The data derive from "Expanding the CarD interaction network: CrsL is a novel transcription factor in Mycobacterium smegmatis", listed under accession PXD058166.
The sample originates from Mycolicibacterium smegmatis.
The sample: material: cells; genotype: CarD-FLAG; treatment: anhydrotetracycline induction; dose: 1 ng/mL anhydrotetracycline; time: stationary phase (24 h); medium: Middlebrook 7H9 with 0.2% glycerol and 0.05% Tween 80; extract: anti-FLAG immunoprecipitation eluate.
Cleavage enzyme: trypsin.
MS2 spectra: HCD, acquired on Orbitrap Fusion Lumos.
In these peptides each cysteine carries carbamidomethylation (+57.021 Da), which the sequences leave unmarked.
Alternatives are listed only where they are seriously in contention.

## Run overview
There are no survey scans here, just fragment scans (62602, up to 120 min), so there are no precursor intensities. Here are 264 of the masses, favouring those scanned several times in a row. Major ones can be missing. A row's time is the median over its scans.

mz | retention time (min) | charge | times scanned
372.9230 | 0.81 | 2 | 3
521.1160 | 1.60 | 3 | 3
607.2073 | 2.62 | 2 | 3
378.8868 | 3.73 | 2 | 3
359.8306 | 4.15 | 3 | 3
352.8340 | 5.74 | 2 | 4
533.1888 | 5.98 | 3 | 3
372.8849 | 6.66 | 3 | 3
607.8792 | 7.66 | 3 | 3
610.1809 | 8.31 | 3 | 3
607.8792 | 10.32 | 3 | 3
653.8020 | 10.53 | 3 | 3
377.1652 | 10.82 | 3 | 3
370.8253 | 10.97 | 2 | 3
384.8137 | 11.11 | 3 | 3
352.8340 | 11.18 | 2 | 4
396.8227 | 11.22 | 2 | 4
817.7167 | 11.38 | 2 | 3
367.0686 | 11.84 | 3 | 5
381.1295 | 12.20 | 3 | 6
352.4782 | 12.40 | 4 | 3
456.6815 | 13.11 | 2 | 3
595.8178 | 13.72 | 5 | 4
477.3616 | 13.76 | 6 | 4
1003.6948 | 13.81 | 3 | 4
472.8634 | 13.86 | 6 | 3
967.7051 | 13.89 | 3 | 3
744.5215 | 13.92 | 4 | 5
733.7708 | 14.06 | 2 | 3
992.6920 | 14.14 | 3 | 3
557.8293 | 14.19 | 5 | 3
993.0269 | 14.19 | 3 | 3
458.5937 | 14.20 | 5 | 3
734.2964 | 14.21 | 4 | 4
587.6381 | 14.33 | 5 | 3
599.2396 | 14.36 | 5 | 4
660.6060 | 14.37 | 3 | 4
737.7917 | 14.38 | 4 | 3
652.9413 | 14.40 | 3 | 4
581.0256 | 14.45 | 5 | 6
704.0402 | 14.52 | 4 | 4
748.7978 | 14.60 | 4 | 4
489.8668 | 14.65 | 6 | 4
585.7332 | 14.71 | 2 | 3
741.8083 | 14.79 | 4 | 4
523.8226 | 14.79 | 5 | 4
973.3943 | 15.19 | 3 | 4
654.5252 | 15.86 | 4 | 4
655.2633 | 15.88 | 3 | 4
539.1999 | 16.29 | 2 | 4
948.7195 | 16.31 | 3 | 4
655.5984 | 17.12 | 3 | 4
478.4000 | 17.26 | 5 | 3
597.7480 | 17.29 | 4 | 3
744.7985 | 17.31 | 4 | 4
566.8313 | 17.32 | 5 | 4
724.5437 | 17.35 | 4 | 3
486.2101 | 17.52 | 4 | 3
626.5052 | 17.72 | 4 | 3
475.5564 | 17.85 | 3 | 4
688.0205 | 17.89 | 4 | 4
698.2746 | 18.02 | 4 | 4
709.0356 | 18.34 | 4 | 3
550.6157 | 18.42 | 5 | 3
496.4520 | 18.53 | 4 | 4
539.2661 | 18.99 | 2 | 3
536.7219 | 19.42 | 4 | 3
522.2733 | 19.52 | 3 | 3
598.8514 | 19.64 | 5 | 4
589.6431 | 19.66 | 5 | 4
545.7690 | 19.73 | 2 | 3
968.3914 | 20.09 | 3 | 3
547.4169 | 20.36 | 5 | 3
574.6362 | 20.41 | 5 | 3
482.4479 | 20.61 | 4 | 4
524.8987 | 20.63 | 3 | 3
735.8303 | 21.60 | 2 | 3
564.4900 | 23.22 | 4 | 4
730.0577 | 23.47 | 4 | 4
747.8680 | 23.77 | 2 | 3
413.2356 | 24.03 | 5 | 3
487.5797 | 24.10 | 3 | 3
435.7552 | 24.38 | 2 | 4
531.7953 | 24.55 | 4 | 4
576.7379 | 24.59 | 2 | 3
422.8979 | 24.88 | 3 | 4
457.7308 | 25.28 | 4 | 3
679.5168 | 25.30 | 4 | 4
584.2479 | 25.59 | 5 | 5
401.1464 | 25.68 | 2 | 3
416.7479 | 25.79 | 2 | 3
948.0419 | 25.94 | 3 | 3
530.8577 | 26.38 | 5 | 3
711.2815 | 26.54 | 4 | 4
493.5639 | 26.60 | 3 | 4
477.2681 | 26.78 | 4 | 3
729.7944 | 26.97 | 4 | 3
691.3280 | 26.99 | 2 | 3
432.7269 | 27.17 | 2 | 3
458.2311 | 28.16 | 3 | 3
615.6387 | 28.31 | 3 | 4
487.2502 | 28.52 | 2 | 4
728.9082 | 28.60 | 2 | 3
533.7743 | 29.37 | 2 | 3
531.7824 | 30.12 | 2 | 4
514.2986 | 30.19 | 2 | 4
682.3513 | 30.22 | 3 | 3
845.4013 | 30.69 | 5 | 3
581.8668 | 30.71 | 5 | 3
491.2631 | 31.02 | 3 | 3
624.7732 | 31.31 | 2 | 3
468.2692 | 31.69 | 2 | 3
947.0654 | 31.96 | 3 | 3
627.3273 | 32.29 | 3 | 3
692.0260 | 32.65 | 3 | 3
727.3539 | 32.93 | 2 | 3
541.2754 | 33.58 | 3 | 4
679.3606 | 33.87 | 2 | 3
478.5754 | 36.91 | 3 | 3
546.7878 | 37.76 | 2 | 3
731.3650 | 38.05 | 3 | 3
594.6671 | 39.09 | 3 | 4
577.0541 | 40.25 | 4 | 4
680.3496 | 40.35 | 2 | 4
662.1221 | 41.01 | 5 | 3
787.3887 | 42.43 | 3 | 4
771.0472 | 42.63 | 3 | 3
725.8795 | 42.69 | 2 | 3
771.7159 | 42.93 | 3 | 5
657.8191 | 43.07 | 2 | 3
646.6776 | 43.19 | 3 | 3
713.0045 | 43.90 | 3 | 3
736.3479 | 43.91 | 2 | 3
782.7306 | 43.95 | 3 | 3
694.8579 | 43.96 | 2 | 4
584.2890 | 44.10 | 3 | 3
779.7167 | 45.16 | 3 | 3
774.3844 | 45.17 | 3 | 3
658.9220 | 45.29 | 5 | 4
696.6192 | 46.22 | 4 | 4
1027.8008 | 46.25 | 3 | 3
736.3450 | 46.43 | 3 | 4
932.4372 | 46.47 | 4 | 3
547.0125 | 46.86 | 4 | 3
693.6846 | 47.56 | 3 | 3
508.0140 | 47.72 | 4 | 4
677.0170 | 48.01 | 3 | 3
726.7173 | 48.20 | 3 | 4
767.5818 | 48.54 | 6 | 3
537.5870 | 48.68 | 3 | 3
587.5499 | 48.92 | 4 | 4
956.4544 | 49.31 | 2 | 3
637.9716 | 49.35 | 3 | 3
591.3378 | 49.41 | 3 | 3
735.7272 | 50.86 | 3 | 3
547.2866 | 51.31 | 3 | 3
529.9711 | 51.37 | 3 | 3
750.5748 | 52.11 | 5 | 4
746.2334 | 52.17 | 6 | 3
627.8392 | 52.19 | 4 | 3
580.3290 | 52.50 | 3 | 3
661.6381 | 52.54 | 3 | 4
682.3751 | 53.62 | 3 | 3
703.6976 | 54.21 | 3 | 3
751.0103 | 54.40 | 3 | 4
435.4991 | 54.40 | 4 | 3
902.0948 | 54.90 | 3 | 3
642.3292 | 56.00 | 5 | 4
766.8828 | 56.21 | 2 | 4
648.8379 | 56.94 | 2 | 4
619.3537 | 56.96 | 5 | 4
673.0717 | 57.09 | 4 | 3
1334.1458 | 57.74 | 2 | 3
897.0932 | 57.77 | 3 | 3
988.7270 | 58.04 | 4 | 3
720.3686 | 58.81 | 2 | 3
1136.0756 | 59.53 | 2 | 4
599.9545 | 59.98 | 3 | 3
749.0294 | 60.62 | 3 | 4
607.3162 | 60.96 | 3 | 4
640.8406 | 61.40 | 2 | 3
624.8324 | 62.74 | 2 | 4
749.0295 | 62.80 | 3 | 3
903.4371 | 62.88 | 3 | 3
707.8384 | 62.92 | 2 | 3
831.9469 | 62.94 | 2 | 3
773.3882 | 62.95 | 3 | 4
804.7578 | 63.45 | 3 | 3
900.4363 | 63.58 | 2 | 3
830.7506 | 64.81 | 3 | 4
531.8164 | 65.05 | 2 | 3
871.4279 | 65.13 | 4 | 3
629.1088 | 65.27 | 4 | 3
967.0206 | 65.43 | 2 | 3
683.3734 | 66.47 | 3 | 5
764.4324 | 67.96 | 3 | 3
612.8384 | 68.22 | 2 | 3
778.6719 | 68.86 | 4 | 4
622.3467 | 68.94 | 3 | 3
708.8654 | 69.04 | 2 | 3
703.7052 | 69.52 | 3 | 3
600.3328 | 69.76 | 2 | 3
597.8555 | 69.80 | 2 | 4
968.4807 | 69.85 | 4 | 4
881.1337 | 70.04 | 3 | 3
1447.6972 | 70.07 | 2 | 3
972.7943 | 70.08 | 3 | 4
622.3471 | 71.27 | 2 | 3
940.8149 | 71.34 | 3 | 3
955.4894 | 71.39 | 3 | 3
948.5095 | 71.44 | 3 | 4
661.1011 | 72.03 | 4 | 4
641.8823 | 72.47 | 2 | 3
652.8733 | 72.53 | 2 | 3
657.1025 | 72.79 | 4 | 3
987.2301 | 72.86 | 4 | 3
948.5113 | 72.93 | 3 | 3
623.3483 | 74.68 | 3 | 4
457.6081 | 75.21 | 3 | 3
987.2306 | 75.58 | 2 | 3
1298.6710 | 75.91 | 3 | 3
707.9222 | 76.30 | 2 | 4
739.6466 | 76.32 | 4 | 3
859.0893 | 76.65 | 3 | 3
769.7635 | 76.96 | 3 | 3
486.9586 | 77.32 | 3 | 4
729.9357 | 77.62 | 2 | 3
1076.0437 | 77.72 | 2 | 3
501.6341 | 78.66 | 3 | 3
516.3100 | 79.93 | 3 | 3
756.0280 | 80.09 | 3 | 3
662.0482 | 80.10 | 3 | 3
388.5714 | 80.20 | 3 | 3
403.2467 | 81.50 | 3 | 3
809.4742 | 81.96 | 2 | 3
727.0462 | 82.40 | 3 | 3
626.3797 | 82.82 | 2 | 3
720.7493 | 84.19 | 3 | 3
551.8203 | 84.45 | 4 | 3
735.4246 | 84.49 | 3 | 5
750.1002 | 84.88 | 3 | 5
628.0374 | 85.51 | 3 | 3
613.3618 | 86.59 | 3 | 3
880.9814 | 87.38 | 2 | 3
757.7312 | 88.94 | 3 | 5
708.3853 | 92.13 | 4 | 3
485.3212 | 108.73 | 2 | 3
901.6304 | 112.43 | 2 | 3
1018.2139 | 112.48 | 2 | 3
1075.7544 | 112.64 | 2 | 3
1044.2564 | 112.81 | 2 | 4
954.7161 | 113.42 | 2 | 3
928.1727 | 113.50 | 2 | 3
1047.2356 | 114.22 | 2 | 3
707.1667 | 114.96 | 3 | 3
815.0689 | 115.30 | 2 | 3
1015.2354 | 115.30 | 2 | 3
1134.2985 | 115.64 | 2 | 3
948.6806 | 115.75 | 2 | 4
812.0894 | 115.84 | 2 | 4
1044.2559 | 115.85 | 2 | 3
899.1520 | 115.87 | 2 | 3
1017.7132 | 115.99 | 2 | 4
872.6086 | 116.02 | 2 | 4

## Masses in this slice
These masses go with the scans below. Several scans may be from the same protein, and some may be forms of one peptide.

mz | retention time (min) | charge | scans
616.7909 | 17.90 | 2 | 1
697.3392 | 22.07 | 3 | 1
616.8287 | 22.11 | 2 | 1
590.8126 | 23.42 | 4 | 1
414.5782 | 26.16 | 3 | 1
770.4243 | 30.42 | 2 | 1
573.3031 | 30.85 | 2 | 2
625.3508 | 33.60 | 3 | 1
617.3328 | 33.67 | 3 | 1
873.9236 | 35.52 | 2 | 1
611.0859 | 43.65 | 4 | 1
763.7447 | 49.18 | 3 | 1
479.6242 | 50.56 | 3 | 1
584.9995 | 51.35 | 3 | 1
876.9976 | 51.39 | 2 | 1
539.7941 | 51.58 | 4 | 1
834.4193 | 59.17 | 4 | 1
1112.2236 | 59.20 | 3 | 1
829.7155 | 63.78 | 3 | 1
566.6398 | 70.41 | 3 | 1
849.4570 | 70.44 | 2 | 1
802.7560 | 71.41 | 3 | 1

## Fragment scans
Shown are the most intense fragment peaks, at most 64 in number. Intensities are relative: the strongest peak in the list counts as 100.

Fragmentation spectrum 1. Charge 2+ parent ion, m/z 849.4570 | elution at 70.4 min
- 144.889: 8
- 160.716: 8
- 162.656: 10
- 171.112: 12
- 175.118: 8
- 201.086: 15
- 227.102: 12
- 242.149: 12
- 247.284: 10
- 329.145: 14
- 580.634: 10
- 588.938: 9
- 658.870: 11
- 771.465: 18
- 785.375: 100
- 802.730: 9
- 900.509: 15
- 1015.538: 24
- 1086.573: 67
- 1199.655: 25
Assignment: AVAEQLADEAAELVLR (confidence 99%)
Peaks accounted for:
b2 171.112
y1 175.118
int(AE) 201.086
b3 242.149
int(AEQ) 329.145
y7 771.465
y8 900.509
y9 1015.538
y10 1086.573
y11 1199.655

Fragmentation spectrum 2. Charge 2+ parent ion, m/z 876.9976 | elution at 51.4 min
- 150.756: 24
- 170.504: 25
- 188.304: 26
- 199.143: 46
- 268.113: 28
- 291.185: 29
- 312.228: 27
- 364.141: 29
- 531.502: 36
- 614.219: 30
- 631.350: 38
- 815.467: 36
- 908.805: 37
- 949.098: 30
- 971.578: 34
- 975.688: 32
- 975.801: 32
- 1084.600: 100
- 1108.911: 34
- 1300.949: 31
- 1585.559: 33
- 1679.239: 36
Assignment: VVLLDEPTAALGVAQTR (confidence 90%)
Peaks accounted for:
b2 199.143
b3 312.228
y6 631.350
y8 815.467
y11 1084.600

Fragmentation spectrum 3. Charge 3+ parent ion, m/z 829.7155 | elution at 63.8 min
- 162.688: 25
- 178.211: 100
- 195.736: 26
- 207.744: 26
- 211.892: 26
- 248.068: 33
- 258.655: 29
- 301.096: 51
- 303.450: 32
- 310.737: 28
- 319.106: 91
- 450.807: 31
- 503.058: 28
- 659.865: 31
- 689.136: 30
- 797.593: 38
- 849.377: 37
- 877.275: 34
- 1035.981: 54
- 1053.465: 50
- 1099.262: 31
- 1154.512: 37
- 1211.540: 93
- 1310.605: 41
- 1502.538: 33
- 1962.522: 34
Assignment: CSAVDDLAMTLVGTGFSYSHEAR (confidence 90%)
Peaks accounted for:
b2 248.068
b3-H2O 301.096
b3 319.106
y7 849.377
y9 1053.465
y10 1154.512
y11 1211.540
y12 1310.605

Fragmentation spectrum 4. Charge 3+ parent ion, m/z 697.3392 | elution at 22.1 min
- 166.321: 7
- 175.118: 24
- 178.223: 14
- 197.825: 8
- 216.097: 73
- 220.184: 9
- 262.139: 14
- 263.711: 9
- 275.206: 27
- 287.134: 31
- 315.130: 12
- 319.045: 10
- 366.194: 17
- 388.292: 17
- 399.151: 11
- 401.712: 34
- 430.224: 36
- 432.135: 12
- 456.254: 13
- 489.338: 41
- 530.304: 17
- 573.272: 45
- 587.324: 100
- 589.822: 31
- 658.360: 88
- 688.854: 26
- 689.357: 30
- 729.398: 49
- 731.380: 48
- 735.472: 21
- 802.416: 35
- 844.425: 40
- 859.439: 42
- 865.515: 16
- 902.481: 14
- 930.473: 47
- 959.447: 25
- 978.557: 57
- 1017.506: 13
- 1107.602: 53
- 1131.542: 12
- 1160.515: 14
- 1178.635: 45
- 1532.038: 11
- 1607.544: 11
Assignment: RAEVFGAAGASNDDAAGGQAVR (confidence 99%)
Peaks accounted for:
y1 175.118
int(DAAG) 315.130
b7^2 366.194
b8^2 401.712
b9^2 430.224
int(SNDD) 432.135
b4 456.254
y5 530.304
y6 587.324
y7 658.360
y8 729.398
b7 731.380
b8 802.416
y9 844.425
b9 859.439
a10 902.481
b10 930.473
y10 959.447
b11 1017.506
b12 1131.542
y12 1160.515
Probable co-eluting peptide: TNAENEFVTIKK/2 at m/z 697.37, with b2 216.097, y2 275.206, b3 287.134, y3 388.292, y4 489.338, y6 735.472, y8 978.557, y9 1107.602, y10 1178.635

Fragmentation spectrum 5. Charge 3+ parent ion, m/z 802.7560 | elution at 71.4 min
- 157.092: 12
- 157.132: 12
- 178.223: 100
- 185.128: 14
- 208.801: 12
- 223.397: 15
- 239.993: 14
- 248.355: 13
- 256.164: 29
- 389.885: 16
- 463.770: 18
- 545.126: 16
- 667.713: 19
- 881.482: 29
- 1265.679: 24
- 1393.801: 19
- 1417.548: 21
Assignment: IAALAASDDEAIGDVIAAAVEHVGK (confidence 60%)
Peaks accounted for:
a2 157.132
b2 185.128
b3 256.164
y9 881.482
y13 1265.679

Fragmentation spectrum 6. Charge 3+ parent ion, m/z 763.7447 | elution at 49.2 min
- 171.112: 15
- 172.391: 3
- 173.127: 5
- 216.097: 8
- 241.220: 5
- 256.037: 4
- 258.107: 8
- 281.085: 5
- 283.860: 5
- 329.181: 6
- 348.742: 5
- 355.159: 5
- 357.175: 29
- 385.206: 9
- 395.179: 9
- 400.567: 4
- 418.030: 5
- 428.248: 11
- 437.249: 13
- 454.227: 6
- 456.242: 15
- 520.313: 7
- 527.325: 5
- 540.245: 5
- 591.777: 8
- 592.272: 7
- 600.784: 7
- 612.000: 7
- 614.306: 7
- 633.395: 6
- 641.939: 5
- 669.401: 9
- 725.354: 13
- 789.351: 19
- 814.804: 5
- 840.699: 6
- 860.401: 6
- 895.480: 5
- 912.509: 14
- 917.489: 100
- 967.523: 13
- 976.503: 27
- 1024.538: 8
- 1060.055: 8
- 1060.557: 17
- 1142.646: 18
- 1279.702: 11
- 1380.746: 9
Assignment: VAADVPAADVTHGQVVELITAGR (confidence 90%)
Peaks accounted for:
b2 171.112
int(AAD) 258.107
a4 329.181
int(PAAD) 355.159
b4 357.175
a5 428.248
int(PAADV) 454.227
b5 456.242
y18^2 917.489
y20^2 1024.538
y21^2 1060.055
y21^2 iso1 1060.557
y11 1142.646
y12 1279.702
y13 1380.746

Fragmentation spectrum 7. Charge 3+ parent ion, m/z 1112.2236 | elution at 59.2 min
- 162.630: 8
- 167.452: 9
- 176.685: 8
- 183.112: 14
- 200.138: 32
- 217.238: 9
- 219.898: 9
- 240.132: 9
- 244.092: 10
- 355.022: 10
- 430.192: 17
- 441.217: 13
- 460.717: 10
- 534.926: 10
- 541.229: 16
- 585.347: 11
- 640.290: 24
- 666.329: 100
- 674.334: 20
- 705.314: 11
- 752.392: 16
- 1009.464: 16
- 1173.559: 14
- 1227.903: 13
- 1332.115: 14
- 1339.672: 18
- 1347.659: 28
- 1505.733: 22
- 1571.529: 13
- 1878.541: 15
Assignment: QVSDQVLFTDGGVILEQGTPAAVIDDPQHER (confidence 60%)
Peaks accounted for:
a2 200.138
int(PAA) 240.132
int(DQ) 244.092
b4 430.192
y3 441.217
b5-NH3 541.229
b6-NH3 640.290
y5 666.329
y12^2 674.334
b7-H2O 752.392
y8 1009.464
y25^2 1339.672
y12 1347.659
y14 1505.733

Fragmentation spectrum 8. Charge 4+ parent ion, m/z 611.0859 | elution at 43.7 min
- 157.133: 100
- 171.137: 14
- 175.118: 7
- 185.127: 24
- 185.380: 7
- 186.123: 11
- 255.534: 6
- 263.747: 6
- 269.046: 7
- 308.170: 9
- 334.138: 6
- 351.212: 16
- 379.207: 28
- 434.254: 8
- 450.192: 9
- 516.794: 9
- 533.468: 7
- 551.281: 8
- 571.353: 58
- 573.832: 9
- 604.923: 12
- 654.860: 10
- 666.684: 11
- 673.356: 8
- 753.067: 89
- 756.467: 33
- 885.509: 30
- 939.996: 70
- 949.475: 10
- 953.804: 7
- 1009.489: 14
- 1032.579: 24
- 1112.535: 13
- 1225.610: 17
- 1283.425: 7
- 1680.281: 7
Assignment: AIAGIHPIDSGTYLFEGKPVTVR (confidence 90%)
Peaks accounted for:
a2 157.133
y1 175.118
b2 185.127
int(GK) 186.123
int(GIH) 308.170
int(FEG) 334.138
int(AGIH) 379.207
y8-H2O^2 434.254
y9^2 516.794
y5 571.353
y11^2 654.860
y21^3 753.067
y7 756.467
y8 885.509
y17^2 939.996
y9 1032.579

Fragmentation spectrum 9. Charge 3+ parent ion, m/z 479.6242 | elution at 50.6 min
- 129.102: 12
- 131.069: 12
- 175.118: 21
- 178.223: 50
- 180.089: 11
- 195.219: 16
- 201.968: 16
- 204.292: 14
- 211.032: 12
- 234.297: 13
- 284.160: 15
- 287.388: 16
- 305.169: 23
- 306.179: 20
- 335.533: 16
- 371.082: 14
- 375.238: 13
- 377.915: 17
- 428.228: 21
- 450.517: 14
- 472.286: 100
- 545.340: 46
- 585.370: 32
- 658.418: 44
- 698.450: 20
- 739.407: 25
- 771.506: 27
Assignment: QAQVLAQILPTVR (confidence 90%)
Peaks accounted for:
y1 175.118
y3 375.238
y4 472.286
y5 585.370
y6 698.450
b7 739.407

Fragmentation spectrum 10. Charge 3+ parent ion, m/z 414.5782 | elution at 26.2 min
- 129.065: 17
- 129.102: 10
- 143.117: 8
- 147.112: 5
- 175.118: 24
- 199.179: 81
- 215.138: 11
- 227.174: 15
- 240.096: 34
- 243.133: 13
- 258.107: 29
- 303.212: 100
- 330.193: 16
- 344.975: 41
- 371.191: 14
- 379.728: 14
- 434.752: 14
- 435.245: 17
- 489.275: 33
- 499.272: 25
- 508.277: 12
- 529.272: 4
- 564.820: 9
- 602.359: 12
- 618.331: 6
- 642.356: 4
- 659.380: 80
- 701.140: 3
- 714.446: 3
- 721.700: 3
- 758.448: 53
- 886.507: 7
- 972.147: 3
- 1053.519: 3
Assignment: LLEQVGLADKR (confidence 99%)
Peaks accounted for:
y1 175.118
a2 199.179
int(LE-CO) 215.138
b2 227.174
int(EQ-H2O) 240.096
int(LE) 243.133
int(EQ) 258.107
y2 303.212
y6^2 330.193
int(LEQ) 371.191
y7^2 379.728
y8-H2O^2 434.752
y8-NH3^2 435.245
y4 489.275
y9-H2O^2 499.272
y9^2 508.277
y10^2 564.820
y5 602.359
y6-NH3 642.356
y6 659.380
y7 758.448
y8 886.507

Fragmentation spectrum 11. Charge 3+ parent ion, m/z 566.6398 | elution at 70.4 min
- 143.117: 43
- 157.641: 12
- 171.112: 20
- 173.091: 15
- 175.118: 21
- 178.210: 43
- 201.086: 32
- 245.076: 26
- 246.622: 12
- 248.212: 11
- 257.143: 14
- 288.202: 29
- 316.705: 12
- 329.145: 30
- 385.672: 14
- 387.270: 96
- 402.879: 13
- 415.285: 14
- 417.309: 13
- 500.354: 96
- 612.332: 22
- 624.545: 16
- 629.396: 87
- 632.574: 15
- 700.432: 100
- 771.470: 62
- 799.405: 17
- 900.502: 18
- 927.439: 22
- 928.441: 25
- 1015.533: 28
Same neutral mass as scan 1, at another charge and at about the same time. Shared peaks include scan 1's b2, y1, y7 and y9.
Assignment: AVAEQLADEAAELVLR (confidence 99%)
Peaks accounted for:
a2 143.117
b2 171.112
int(AE-CO) 173.091
y1 175.118
int(AE) 201.086
int(DE) 245.076
y2 288.202
int(AEQ) 329.145
y3 387.270
y4 500.354
b6 612.332
y5 629.396
y6 700.432
y7 771.470
b9 927.439
b9 iso1 928.441
y9 1015.533

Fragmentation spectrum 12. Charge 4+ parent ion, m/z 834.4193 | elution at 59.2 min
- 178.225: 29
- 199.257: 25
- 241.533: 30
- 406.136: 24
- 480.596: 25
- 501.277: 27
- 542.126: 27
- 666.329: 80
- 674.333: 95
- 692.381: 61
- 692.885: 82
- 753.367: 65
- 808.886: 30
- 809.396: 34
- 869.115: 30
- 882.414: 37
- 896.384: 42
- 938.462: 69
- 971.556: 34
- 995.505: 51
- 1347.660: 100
Assignment: QVSDQVLFTDGGVILEQGTPAAVIDDPQHER (confidence 60%)
Peaks accounted for:
y5 666.329
y12^2 674.333
y14^2 753.367
y15-NH3^2 808.886
y7 896.384
y17^2 938.462
y12 1347.660

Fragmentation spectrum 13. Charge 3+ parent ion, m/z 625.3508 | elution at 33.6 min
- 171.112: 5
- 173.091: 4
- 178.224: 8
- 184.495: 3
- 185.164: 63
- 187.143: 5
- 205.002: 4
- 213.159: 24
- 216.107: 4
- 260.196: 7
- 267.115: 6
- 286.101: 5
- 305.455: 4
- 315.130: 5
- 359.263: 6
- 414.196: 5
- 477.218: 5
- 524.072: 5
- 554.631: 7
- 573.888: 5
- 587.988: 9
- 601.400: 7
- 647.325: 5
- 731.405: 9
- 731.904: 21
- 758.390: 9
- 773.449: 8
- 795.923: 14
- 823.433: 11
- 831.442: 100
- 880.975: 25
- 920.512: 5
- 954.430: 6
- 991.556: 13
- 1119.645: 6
Assignment: IVAENVEKAFGDNKVLK (confidence 99%)
Peaks accounted for:
int(VA) 171.112
a2 185.164
b2 213.159
y2 260.196
int(AEN) 315.130
y3 359.263
int(VAEN) 414.196
y15^3 554.631
y5 601.400
y13^2 731.405
b14^2 758.390
y7 773.449
y14^2 795.923
y15^2 831.442
y16^2 880.975
y8 920.512
y9 991.556
y10 1119.645

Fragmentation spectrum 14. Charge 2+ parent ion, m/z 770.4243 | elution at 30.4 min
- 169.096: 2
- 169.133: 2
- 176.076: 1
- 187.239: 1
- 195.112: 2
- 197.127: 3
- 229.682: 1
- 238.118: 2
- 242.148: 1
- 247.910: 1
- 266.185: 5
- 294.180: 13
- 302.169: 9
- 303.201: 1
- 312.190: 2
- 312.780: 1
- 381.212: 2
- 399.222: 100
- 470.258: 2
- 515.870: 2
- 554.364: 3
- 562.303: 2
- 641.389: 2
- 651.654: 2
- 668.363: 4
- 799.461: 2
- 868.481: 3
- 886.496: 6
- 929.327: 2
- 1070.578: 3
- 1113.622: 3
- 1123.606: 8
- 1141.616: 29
Assignment: KLGAALSTGSPSAPPVS (confidence 99%)
Peaks accounted for:
int(AP) 169.096
int(PV-CO) 169.133
int(PP) 195.112
int(PV) 197.127
int(LGA) 242.148
int(PPV) 294.180
y3 302.169
y4-H2O 381.212
y4 399.222
y5 470.258
b6 554.364
b13-H2O^2 562.303
b7 641.389
b15^2 668.363
b9 799.461
b10-H2O 868.481
b10 886.496
b12 1070.578
a13 1113.622
b13-H2O 1123.606
b13 1141.616

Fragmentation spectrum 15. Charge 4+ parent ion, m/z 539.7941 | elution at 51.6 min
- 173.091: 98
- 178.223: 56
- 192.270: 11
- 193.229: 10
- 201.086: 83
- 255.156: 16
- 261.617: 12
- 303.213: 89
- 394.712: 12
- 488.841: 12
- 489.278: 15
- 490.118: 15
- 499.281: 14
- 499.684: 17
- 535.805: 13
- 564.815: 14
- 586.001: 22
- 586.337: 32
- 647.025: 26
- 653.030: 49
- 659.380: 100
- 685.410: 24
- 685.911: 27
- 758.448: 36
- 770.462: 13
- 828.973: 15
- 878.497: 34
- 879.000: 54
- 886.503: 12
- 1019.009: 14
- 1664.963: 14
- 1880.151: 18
Against scan 10, the neutral mass is about 914.43 Da heavier. Recurring here: scan 10's y2, y4, y6, y7, y8 and y10^2.
Assignment: AEAETDAVKLLEQVGLADKR (confidence 99%)
Peaks accounted for:
a2 173.091
b2 201.086
y2 303.213
y4 489.278
y10^2 564.815
y16^3 586.001
y16^3 iso1 586.337
y6 659.380
y12^2 685.410
y12^2 iso1 685.911
y7 758.448
y14^2 770.462
y16^2 878.497
y16^2 iso1 879.000
y8 886.503

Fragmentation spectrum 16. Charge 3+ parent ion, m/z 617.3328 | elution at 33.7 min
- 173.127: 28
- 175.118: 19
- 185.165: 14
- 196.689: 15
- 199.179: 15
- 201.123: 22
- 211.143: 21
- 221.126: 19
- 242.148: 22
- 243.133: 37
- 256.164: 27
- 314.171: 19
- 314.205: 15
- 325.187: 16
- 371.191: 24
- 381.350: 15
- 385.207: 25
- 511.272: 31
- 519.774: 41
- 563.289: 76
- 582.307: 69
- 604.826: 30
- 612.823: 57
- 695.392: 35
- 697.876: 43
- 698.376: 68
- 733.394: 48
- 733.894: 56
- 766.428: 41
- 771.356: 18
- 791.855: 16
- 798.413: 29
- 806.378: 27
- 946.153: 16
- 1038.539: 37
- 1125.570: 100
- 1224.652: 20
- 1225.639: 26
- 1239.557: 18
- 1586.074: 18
Assignment: AALEAGIVSGGGTALAQAHR (confidence 99%)
Peaks accounted for:
y1 175.118
int(AGI) 242.148
int(LE) 243.133
b3 256.164
int(ALE) 314.171
int(LEAG) 371.191
b4 385.207
y4 511.272
y11^2 519.774
y12^2 563.289
y5 582.307
y13^2 612.823
y6 695.392
y15^2 697.876
y15^2 iso1 698.376
y16^2 733.394
y16^2 iso1 733.894
y7 766.428
y11 1038.539
y12 1125.570

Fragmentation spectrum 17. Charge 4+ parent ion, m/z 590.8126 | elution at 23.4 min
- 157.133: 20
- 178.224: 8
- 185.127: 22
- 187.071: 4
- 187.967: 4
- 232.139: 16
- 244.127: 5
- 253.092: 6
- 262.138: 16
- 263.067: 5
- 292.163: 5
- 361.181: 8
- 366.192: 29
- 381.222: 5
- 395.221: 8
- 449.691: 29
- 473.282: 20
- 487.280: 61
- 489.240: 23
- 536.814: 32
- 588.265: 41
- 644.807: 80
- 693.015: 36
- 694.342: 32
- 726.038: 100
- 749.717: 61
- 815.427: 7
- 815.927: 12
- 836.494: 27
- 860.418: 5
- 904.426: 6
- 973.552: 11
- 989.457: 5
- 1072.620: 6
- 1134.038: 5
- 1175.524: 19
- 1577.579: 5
Assignment: LAVLRPGEHVLGEEEGGKQEGR (confidence 99%)
Peaks accounted for:
a2 157.133
b2 185.127
int(GE) 187.071
y2 232.139
y3 361.181
y7^2 366.192
b9^2 487.280
y4 489.240
b10^2 536.814
y11^2 588.265
y12^2 644.807
y19^3 693.015
y13^2 694.342
y20^3 726.038
y21^3 749.717
b15^2 815.427
b15^2 iso1 815.927
b8 836.494
y8 860.418
y17^2 904.426
b9 973.552
y9 989.457
b10 1072.620
y11 1175.524

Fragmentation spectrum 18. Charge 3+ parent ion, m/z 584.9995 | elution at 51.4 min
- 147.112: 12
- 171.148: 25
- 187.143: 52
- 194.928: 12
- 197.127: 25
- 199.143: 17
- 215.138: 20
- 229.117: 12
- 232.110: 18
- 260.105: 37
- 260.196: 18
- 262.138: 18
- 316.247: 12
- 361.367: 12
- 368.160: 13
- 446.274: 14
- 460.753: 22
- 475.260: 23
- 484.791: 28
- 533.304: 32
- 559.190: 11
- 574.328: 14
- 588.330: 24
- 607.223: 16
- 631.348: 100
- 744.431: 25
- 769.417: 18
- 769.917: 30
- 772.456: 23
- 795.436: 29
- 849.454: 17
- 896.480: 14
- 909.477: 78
Assignment: VVLLDEPTAALGVAQTR (confidence 90%)
Peaks accounted for:
a2 171.148
b2 199.143
y4 475.260
y5 574.328
y6 631.348
y7 744.431

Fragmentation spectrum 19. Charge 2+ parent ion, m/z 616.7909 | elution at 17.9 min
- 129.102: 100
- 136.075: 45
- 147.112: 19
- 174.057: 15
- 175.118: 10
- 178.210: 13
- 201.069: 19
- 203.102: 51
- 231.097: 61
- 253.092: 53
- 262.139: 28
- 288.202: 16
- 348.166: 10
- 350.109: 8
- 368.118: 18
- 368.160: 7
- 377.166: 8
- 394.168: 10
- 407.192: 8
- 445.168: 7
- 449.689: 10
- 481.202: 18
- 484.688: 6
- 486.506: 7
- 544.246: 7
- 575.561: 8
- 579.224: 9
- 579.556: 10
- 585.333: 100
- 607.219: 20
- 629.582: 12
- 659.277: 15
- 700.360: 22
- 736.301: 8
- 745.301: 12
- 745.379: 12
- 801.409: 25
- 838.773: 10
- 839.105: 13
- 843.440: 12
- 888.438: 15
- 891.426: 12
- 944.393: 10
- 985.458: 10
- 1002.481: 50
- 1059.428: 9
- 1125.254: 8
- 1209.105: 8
Assignment: TENSTDPAELR (confidence 99%)
Peaks accounted for:
y1 175.118
a2 203.102
b2 231.097
y2 288.202
y5 585.333
y6 700.360
b7 745.301
y7 801.409
y8 888.438
y9-NH3 985.458
y9 1002.481

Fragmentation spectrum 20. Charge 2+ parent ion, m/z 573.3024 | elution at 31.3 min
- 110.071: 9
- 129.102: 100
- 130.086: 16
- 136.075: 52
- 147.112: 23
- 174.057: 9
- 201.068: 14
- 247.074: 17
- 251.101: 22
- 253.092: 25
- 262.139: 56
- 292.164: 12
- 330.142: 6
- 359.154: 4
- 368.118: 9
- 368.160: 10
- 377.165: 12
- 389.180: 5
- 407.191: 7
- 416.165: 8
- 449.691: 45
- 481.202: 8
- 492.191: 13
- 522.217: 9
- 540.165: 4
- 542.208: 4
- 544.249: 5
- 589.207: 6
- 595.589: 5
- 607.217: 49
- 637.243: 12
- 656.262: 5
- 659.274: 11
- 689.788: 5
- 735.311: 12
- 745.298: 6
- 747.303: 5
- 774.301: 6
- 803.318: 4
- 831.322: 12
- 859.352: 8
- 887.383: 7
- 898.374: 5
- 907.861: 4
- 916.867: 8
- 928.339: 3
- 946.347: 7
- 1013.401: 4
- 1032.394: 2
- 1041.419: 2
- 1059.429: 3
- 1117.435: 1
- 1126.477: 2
Assignment: unknown

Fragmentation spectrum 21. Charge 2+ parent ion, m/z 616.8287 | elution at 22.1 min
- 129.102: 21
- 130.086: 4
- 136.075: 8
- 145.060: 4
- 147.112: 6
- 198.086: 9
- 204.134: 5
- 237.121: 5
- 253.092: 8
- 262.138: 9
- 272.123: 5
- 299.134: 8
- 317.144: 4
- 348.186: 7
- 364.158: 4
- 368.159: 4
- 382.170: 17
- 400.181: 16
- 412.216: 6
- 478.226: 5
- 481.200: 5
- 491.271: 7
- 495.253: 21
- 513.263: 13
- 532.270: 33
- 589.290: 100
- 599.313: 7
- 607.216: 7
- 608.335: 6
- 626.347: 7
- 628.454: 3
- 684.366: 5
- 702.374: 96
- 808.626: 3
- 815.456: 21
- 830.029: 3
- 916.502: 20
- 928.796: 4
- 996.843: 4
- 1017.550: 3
Assignment: GSATTILGPSGSGK (confidence 99%)
Peaks accounted for:
y1-H2O 129.102
y1-NH3 130.086
b2 145.060
y1 147.112
b3-H2O 198.086
y2 204.134
b4-H2O 299.134
b4 317.144
y4 348.186
b5-H2O 400.181
b6-H2O 513.263
y6 532.270
y7 589.290
b7-H2O 626.347
y8-H2O 684.366
y8 702.374
y9 815.456
y10 916.502
y11 1017.550

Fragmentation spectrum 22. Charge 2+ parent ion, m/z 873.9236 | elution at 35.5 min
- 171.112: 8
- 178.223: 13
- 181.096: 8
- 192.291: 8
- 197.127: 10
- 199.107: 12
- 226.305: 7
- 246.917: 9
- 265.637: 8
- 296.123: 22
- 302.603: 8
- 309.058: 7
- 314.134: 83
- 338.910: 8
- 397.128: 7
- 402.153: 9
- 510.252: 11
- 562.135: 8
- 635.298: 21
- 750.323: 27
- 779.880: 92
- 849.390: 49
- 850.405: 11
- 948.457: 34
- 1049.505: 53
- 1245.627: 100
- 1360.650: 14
Assignment: STPTDPVTVVDTETER (confidence 99%)
Peaks accounted for:
int(TP-CO) 171.112
int(TP-H2O) 181.096
int(PV) 197.127
int(TP) 199.107
int(PTD-H2O) 296.123
int(PTD) 314.134
int(PTDPV) 510.252
y5 635.298
y6 750.323
y14^2 779.880
y7 849.390
y8 948.457
y9 1049.505
y11 1245.627
y12 1360.650

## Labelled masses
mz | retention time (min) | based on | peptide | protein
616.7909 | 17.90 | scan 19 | TENSTDPAELR | suhB
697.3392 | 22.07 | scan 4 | RAEVFGAAGASNDDAAGGQAVR | suhB
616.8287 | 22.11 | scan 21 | GSATTILGPSGSGK | ABC transporter, ATP-binding protein (A0R5T8)
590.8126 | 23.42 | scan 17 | LAVLRPGEHVLGEEEGGKQEGR | suhB
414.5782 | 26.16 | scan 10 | LLEQVGLADKR | ABC transporter, ATP-binding protein (A0R5T8)
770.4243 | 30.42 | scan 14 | KLGAALSTGSPSAPPVS | Conserved membrane protein (I7G8U4)
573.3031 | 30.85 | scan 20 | unknown | -
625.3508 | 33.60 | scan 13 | IVAENVEKAFGDNKVLK | ABC transporter, ATP-binding protein (A0R5T8)
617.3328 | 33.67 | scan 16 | AALEAGIVSGGGTALAQAHR | mimG
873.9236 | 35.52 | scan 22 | STPTDPVTVVDTETER | suhB
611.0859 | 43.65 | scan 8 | AIAGIHPIDSGTYLFEGKPVTVR | Sugar ABC transporter ATP-binding protein (I7G9N4)
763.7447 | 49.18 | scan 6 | VAADVPAADVTHGQVVELITAGR | Sugar ABC transporter ATP-binding protein (I7G9N4)
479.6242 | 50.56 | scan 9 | QAQVLAQILPTVR | suhB
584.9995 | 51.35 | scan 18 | VVLLDEPTAALGVAQTR | Sugar ABC transporter ATP-binding protein (I7G9N4)
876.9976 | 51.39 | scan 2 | VVLLDEPTAALGVAQTR | Sugar ABC transporter ATP-binding protein (I7G9N4)
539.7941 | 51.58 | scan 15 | AEAETDAVKLLEQVGLADKR | ABC transporter, ATP-binding protein (A0R5T8)
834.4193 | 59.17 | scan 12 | QVSDQVLFTDGGVILEQGTPAAVIDDPQHER (uncertain) | ABC transporter, ATP-binding protein (A0R5T8), if the peptide is right
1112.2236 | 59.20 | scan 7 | QVSDQVLFTDGGVILEQGTPAAVIDDPQHER (uncertain) | ABC transporter, ATP-binding protein (A0R5T8), if the peptide is right
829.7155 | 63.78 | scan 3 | CSAVDDLAMTLVGTGFSYSHEAR | suhB
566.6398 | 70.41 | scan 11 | AVAEQLADEAAELVLR | suhB
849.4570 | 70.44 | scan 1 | AVAEQLADEAAELVLR | suhB
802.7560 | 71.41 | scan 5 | IAALAASDDEAIGDVIAAAVEHVGK (uncertain) | mimG, if the peptide is right

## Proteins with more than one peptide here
- Scans 1, 3, 4, 9, 11, 17, 19 and 22: 7 peptides of inositol-phosphate phosphatase (suhB, I7FCA6). These scans cover residues 2-28, 30-51, 54-69, 75-96, 166-188 and 191-203 of its 283 residues.
- Scans 2, 6, 8 and 18: 3 peptides of Sugar ABC transporter ATP-binding protein (MSMEI_5859, I7G9N4). These scans cover residues 51-73, 165-181 and 222-244 of its 259 residues.
- Scans 10, 13, 15 and 21: 4 peptides of ABC transporter, ATP-binding protein (MSMEG_6309, A0R5T8). These scans cover residues 9-25, 34-47 and 125-144 of its 257 residues. Scans 7 and 12 may belong here too.